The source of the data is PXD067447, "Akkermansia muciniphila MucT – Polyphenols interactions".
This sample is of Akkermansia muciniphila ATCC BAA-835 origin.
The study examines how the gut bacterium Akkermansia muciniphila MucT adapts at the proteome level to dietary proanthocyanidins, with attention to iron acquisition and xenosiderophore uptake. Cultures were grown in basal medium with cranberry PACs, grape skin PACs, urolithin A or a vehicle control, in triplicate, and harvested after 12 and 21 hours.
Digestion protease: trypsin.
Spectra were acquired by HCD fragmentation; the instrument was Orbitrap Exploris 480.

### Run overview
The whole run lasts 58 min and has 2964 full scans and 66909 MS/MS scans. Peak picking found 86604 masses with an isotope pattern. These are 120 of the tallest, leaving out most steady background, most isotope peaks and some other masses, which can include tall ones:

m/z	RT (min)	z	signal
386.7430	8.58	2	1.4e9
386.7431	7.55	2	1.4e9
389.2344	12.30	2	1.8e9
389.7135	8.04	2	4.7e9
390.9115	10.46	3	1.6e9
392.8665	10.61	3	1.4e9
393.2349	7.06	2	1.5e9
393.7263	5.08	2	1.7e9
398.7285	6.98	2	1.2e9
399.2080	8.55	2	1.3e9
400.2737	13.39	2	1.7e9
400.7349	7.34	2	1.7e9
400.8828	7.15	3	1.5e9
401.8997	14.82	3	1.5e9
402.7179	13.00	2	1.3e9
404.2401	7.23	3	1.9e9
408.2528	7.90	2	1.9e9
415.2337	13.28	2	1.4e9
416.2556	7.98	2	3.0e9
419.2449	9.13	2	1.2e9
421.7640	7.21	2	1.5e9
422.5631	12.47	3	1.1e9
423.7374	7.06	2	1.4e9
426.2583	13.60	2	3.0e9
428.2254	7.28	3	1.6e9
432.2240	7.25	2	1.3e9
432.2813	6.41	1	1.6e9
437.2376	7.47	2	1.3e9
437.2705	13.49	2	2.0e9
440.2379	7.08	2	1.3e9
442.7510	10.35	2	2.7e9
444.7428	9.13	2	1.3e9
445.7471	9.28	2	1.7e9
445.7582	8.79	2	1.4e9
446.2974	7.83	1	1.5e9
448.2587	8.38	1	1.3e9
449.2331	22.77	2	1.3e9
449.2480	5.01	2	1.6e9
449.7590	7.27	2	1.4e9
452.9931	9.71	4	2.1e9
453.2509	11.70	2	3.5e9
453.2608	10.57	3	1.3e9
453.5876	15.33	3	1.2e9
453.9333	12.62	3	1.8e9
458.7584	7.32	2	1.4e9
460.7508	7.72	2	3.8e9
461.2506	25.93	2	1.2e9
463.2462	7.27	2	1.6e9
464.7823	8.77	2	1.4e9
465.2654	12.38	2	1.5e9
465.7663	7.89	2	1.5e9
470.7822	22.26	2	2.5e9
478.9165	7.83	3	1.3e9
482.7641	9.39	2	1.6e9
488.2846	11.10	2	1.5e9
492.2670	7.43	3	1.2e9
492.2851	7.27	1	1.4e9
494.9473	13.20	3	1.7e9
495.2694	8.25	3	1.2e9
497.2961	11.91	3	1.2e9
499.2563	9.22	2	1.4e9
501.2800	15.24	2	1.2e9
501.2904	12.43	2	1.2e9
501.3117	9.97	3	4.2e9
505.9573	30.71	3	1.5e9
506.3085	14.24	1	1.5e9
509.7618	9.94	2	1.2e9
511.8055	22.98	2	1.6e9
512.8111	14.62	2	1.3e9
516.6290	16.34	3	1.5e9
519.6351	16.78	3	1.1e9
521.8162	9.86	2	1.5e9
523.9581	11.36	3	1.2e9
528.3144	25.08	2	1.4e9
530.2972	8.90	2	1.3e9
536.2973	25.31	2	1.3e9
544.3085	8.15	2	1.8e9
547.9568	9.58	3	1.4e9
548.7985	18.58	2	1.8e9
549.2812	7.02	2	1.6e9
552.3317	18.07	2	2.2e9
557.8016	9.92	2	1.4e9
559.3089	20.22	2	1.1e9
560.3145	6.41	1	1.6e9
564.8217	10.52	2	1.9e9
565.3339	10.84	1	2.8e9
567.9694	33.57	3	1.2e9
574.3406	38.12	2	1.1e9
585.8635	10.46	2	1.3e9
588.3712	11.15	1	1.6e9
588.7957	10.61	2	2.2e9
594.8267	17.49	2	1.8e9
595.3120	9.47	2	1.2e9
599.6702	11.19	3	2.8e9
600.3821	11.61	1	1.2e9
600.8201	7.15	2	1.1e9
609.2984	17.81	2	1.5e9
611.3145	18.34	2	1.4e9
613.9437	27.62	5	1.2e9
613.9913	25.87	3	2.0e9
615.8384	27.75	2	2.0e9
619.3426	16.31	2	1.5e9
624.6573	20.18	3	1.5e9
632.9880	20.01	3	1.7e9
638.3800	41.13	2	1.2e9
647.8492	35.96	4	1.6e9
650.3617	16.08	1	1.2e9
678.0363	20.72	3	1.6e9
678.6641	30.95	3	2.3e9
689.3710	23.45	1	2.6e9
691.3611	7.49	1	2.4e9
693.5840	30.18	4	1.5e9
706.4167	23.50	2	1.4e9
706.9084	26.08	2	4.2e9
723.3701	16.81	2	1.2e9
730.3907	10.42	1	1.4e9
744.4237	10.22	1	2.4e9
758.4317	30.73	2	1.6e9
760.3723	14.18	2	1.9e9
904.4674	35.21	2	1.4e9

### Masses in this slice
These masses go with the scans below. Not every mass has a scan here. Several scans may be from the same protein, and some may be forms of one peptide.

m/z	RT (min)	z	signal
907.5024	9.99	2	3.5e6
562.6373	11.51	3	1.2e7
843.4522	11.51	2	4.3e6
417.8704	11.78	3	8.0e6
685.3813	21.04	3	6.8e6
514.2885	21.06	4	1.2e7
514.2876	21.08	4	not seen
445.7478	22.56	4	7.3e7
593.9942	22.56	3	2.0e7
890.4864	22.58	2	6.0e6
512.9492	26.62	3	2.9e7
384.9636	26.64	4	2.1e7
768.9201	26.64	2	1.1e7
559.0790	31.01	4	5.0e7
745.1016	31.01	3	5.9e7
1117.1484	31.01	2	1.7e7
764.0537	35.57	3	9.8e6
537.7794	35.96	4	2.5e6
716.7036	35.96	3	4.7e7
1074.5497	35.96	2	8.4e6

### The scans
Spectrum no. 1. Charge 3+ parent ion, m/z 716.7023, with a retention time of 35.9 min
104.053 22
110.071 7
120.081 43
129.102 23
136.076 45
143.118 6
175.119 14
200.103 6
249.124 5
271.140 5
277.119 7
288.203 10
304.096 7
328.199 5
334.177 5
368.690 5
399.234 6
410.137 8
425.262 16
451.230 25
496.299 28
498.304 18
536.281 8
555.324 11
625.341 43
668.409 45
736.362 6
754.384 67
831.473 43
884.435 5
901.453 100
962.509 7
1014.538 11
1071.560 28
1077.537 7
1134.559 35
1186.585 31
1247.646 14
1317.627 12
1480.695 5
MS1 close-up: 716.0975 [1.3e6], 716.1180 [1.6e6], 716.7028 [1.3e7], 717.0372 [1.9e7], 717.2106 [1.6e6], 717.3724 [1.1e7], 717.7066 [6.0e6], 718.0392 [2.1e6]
Call: KAQAVGLYMDGLFEEAHLR [firm]
Source protein: PpiC-type peptidyl-prolyl cis-trans isomerase (Amuc_0167, B2ULW7)
Marked peaks: y7 (901.453), y6 (754.384), immonium Y (136.076), b7 (668.409), y5 (625.341), b8 (831.473), immonium F (120.081), b11 (1134.559), y10 (1186.585), y4 (496.299), y9 (1071.560), y7^2+ (451.230), immonium M (104.053), b5 (498.304), y3 (425.262), b12 (1247.646), y1 (175.119), y11 (1317.627), b6 (555.324), y8 (1014.538), y2 (288.203), y9^2+ (536.281), internal YMD (410.137), immonium H (110.071), b9 (962.509), b10 (1077.537), internal MDG (304.096), internal FE (277.119), b4 (399.234), internal AQ (200.103), internal FE-CO (249.124), y6-H2O^2+ (368.690), b3 (328.199), internal AQA (271.140), internal GLY (334.177), y12 (1480.695)

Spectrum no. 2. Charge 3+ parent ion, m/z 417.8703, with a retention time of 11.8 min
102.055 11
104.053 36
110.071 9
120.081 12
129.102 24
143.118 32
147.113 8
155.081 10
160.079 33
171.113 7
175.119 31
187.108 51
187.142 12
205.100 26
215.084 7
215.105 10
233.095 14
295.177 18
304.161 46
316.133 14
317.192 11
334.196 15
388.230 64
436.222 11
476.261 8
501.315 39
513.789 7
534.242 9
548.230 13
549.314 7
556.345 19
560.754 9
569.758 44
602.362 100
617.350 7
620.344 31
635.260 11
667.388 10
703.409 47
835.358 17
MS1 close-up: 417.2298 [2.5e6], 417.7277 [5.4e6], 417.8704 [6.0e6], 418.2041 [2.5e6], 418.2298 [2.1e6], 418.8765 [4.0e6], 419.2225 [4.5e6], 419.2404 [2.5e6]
Call: LAREFSEDER [firm]
Source protein: PpiC-type peptidyl-prolyl cis-trans isomerase (Amuc_0167, B2ULW7)
Marked peaks: y2 (304.161), y9^2+ (569.758), y1 (175.119), y4 (548.230), immonium F (120.081), y5 (635.260), immonium E (102.055), y9-H2O^2+ (560.754), y8^2+ (534.242), b5 (617.350)

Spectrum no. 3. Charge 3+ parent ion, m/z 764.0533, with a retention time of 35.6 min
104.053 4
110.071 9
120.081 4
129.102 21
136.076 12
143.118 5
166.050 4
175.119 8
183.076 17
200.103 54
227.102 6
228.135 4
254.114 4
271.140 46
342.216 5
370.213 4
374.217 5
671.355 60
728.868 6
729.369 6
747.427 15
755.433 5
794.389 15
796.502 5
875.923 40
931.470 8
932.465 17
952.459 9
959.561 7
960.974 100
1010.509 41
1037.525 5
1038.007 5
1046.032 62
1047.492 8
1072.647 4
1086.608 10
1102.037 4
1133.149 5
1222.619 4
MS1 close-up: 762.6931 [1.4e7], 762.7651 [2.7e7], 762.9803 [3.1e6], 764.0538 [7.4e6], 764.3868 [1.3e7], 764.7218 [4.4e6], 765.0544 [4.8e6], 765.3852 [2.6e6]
Call: AQAVGLYMDGLFEEAHLRNR [good]
Source protein: PpiC-type peptidyl-prolyl cis-trans isomerase (Amuc_0167, B2ULW7)
Marked peaks: y16^2+ (960.974), y18^2+ (1046.032), y11^2+ (671.355), b2 (200.103), b3 (271.140), y17^2+ (1010.509), y14^2+ (875.923), b2-NH3 (183.076), y15^2+ (932.465), y13^2+ (794.389), immonium Y (136.076), immonium H (110.071), y16-NH3^2+ (952.459), y1 (175.119), y12^2+ M+1 (729.369), y12^2+ (728.868), a4 (342.216), immonium M (104.053), b4 (370.213), internal AVG (228.135), b3-NH3 (254.114), immonium F (120.081)

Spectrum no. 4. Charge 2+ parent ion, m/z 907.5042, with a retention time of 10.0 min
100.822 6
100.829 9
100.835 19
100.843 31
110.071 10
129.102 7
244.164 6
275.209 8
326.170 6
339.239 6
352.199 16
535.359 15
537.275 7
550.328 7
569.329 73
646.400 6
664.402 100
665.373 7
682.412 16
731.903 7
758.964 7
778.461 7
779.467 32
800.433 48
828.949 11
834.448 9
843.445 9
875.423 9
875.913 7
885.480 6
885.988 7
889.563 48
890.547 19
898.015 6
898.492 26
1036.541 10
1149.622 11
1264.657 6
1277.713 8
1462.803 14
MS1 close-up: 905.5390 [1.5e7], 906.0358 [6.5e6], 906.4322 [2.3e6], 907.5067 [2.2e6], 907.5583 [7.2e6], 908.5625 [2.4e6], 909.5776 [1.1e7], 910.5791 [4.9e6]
Call: TLHGQKLTQEQFQKK [firm]
Source protein: PpiC-type peptidyl-prolyl cis-trans isomerase (Amuc_0167, B2ULW7)
Marked peaks: y13^2+ (800.433), prec-H2O^2+ (898.492), b3 (352.199), y12 (1462.803), y9 (1149.622), immonium H (110.071), y8 (1036.541), b14^2+ (834.448), y2 (275.209), y10 (1277.713), y1-H2O (129.102), b5 (537.275), b7 (778.461), y4 (550.328), y12^2+ (731.903), b6 (665.373), b11 (1264.657)

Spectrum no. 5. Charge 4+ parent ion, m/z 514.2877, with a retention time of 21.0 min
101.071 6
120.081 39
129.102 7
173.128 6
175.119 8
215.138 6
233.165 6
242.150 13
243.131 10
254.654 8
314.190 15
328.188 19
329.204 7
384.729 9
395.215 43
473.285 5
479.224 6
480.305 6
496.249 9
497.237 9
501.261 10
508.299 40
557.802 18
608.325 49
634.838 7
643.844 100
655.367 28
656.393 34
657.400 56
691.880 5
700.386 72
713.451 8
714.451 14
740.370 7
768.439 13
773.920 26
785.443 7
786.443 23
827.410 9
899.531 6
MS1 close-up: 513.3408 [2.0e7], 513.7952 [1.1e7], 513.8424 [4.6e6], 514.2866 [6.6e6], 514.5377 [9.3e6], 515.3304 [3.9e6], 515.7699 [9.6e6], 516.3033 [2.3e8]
Call: TRHIFLATLNREEAQVR [firm]
Source protein: PpiC-type peptidyl-prolyl cis-trans isomerase (Amuc_0167, B2ULW7)
Marked peaks: y11^2+ (643.844), y12^2+ (700.386), y10^2+ (608.325), b3 (395.215), b4 (508.299), immonium F (120.081), b5 (655.367), y13^2+ (773.920), b5^2+ (328.188), y9^2+ (557.802), y8^2+ (501.261), b6^2+ (384.729), b4^2+ (254.654), y1 (175.119), y11-H2O^2+ (634.838), immonium Q (101.071), a4 (480.305), internal TL (215.138), y4 (473.285)

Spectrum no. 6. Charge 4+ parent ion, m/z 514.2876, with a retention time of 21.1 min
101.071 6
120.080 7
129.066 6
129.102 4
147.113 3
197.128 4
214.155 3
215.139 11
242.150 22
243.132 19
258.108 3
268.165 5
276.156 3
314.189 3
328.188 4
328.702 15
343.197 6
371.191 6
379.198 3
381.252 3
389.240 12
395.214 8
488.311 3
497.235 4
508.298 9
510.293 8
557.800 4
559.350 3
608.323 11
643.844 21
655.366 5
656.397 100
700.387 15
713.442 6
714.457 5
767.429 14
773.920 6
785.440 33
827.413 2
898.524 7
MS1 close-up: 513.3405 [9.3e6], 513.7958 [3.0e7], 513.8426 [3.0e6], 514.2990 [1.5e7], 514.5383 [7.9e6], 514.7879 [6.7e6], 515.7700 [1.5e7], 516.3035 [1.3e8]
Same precursor as scan 5 and at about the same time. The peaks in common include scan 5's b4, b5, b5^2+, y9^2+, y10^2+, y11^2+, y12^2+ and y13^2+.
Call: TRHIFLATLNREEAQVR [good]
Source protein: PpiC-type peptidyl-prolyl cis-trans isomerase (Amuc_0167, B2ULW7)
Marked peaks: y11^2+ (643.844), y12^2+ (700.387), y10^2+ (608.323), b4 (508.298), b3 (395.214), immonium F (120.080), immonium Q (101.071), y13^2+ (773.920), b5 (655.366), b5^2+ (328.188), y9^2+ (557.800)
Apparently also in the isolation window: GAIEPAVLEK/2 at m/z 513.80, with b2 (129.066), y1 (147.113), b3 (242.150), y2 (276.156), b4 (371.191), y3 (389.240), y4 (488.311), y6 (656.397), y7 (785.440), y8 (898.524)

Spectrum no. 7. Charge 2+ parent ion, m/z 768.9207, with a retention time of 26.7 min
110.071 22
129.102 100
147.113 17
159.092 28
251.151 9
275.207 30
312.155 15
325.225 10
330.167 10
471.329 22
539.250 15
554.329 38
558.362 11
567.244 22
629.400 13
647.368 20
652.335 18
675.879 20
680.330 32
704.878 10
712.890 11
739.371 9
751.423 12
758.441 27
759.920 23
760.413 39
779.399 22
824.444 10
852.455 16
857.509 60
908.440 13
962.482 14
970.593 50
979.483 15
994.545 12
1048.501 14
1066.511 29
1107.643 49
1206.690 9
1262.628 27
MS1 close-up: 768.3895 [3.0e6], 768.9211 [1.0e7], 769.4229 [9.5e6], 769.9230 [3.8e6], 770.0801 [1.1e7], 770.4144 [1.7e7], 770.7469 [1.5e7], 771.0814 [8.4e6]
Call: WGWHLVEASPVKK [good] or WGWHIVEASPVKK [speculative]
The I/L forms fit the peaks equally well.
Source protein: PpiC-type peptidyl-prolyl cis-trans isomerase (Amuc_0167, B2ULW7)
Marked peaks (first sequence): y1-H2O (129.102), y8 (857.509), y9 (970.593), y10 (1107.643), prec-NH3^2+ (760.413), y10^2+ (554.329), b5 (680.330), y2 (275.207), b9 (1066.511), immonium W (159.092), b11 (1262.628), y7 (758.441), prec-H2O^2+ (759.920), immonium H (110.071), b6 (779.399), b4 (567.244), y4 (471.329), y12^2+ (675.879), y11^2+ (647.368), a5 (652.335), y1 (147.113), a4 (539.250), b8 (979.483), b9-H2O (1048.501), y6 (629.400), b7 (908.440), y5 (558.362), internal PVK (325.225), internal HL (251.151)

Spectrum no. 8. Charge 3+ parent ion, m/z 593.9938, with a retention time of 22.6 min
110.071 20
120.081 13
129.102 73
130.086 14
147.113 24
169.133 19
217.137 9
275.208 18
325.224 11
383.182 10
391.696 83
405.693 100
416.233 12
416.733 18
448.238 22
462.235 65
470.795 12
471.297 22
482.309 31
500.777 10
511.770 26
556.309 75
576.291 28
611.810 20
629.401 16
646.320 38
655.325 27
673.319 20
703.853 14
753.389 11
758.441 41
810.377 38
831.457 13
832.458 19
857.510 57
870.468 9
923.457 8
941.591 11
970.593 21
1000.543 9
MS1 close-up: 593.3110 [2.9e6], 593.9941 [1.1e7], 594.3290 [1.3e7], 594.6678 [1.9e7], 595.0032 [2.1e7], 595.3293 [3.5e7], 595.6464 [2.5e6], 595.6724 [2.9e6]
Relative to scan 7, the neutral mass is about 243.13 Da heavier. Recurring here: that scan's y1, y2, y6, y7, y8 and y9. Shifted by that mass: scan 7's b4 to 810.377 (b6 here), b5 to 923.457 (b7 here).
Call: SRWGWHLVEASPVKK [good] or SRWGWHIVEASPVKK [speculative]
The I/L forms fit the peaks equally well.
Source protein: PpiC-type peptidyl-prolyl cis-trans isomerase (Amuc_0167, B2ULW7)
Marked peaks (first sequence): b6^2+ (405.693), y1-H2O (129.102), b7^2+ (462.235), y8 (857.510), y7 (758.441), b6 (810.377), b11-H2O^2+ (646.320), b9^2+ (576.291), b11^2+ (655.325), b8^2+ (511.770), y1 (147.113), y9 (970.593), immonium H (110.071), b5 (673.319), b10^2+ (611.810), y2 (275.208), y6 (629.401), y1-NH3 (130.086), b12^2+ (703.853), b13^2+ (753.389), internal PVK (325.224), b7 (923.457)

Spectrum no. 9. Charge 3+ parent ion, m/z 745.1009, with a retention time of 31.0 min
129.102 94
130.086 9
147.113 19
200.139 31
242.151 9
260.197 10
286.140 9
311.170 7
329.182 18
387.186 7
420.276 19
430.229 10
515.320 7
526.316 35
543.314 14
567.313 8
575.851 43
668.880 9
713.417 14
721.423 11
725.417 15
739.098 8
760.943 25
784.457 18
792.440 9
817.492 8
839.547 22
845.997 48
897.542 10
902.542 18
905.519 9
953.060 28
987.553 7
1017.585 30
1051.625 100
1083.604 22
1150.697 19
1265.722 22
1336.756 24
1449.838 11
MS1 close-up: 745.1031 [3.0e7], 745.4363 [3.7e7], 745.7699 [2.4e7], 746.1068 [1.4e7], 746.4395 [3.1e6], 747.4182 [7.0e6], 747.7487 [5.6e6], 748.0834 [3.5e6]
Call: AKETLGLALADVPDNRPVLLK [firm]
Source protein: PpiC-type peptidyl-prolyl cis-trans isomerase (Amuc_0167, B2ULW7)
Marked peaks: y9 (1051.625), y1-H2O (129.102), y16^2+ (845.997), y10^2+ (575.851), y9^2+ (526.316), b2 (200.139), y19^2+ (1017.585), y18^2+ (953.060), y14^2+ (760.943), y12 (1336.756), b11 (1083.604), y11 (1265.722), y7 (839.547), y1 (147.113), y7^2+ (420.276), y10 (1150.697), b8 (784.457), y17^2+ (902.542), b3 (329.182), b5 (543.314), b7 (713.417), y20^3+ (721.423), y13 (1449.838), y2 (260.197), b4 (430.229), b9 (897.542), y12^2+ (668.880), internal ADV (286.140), internal GLA (242.151), y1-NH3 (130.086), y15^2+ (817.492), prec-H2O^3+ (739.098), b3-H2O (311.170), a5 (515.320), b19^2+ (987.553)

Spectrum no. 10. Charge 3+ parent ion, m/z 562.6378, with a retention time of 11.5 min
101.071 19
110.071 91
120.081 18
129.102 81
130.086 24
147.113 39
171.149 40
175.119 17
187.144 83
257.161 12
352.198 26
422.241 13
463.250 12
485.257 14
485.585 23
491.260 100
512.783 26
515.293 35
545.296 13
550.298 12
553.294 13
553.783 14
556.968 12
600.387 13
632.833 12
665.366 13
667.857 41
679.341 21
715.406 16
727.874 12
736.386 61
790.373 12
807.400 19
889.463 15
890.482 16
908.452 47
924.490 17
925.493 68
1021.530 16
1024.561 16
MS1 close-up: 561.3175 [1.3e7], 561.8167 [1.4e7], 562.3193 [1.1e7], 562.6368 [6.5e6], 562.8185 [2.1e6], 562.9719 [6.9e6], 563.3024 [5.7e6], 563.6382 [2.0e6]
Relative to scan 4, the neutral mass is about 128.10 Da lighter. Shared peaks include scan 4's b3 and b6. Shifted by that mass, divided by the ion's charge: scan 4's y8 to 908.452 (y7 here), y9 to 1021.530 (y8 here), y12^2+ to 667.857 (y11^2+ here), y13^2+ to 736.386 (y12^2+ here).
Call: TLHGQKLTQEQFQK [firm]
Source protein: PpiC-type peptidyl-prolyl cis-trans isomerase (Amuc_0167, B2ULW7)
Marked peaks: y12^3+ (491.260), immonium H (110.071), a2 (187.144), y1-H2O (129.102), y12^2+ (736.386), y7 (908.452), y11^2+ (667.857), y1 (147.113), b3 (352.198), y1-NH3 (130.086), y5 (679.341), y6 (807.400), immonium Q (101.071), immonium F (120.081), y8 (1021.530), y3 (422.241), b6 (665.366), y6-NH3 (790.373), y2-H2O (257.161), y12-NH3^2+ (727.874), y4 (550.298), b11^2+ (632.833)

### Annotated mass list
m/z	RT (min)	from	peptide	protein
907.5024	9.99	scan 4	TLHGQKLTQEQFQKK	PpiC-type peptidyl-prolyl cis-trans isomerase (B2ULW7)
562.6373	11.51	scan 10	TLHGQKLTQEQFQK	PpiC-type peptidyl-prolyl cis-trans isomerase (B2ULW7)
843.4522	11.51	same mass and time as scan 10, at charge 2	TLHGQKLTQEQFQK	PpiC-type peptidyl-prolyl cis-trans isomerase (B2ULW7)
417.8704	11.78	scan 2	LAREFSEDER	PpiC-type peptidyl-prolyl cis-trans isomerase (B2ULW7)
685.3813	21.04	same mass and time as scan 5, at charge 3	TRHIFLATLNREEAQVR	PpiC-type peptidyl-prolyl cis-trans isomerase (B2ULW7)
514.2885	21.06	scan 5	TRHIFLATLNREEAQVR	PpiC-type peptidyl-prolyl cis-trans isomerase (B2ULW7)
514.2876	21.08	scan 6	TRHIFLATLNREEAQVR	PpiC-type peptidyl-prolyl cis-trans isomerase (B2ULW7)
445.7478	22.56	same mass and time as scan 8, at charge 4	SRWGWHLVEASPVKK	PpiC-type peptidyl-prolyl cis-trans isomerase (B2ULW7)
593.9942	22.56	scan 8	SRWGWHLVEASPVKK	PpiC-type peptidyl-prolyl cis-trans isomerase (B2ULW7)
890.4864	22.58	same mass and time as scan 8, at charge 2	SRWGWHLVEASPVKK	PpiC-type peptidyl-prolyl cis-trans isomerase (B2ULW7)
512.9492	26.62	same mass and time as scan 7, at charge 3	WGWHLVEASPVKK	PpiC-type peptidyl-prolyl cis-trans isomerase (B2ULW7)
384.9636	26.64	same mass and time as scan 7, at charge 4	WGWHLVEASPVKK	PpiC-type peptidyl-prolyl cis-trans isomerase (B2ULW7)
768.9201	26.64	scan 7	WGWHLVEASPVKK	PpiC-type peptidyl-prolyl cis-trans isomerase (B2ULW7)
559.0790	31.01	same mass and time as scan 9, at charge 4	AKETLGLALADVPDNRPVLLK	PpiC-type peptidyl-prolyl cis-trans isomerase (B2ULW7)
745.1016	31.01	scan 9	AKETLGLALADVPDNRPVLLK	PpiC-type peptidyl-prolyl cis-trans isomerase (B2ULW7)
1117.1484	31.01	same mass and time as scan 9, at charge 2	AKETLGLALADVPDNRPVLLK	PpiC-type peptidyl-prolyl cis-trans isomerase (B2ULW7)
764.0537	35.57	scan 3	AQAVGLYMDGLFEEAHLRNR	PpiC-type peptidyl-prolyl cis-trans isomerase (B2ULW7)
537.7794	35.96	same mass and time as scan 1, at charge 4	KAQAVGLYMDGLFEEAHLR	PpiC-type peptidyl-prolyl cis-trans isomerase (B2ULW7)
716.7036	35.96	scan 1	KAQAVGLYMDGLFEEAHLR	PpiC-type peptidyl-prolyl cis-trans isomerase (B2ULW7)
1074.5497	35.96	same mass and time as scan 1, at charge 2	KAQAVGLYMDGLFEEAHLR	PpiC-type peptidyl-prolyl cis-trans isomerase (B2ULW7)

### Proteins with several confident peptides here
- Scans 1, 2, 3, 4, 5, 6, 7, 8, 9 and 10: 9 peptides of PpiC-type peptidyl-prolyl cis-trans isomerase (Amuc_0167, B2ULW7). These scans cover residues 154-168, 213-229, 248-257, 273-308 and 330-350 of its 357 residues.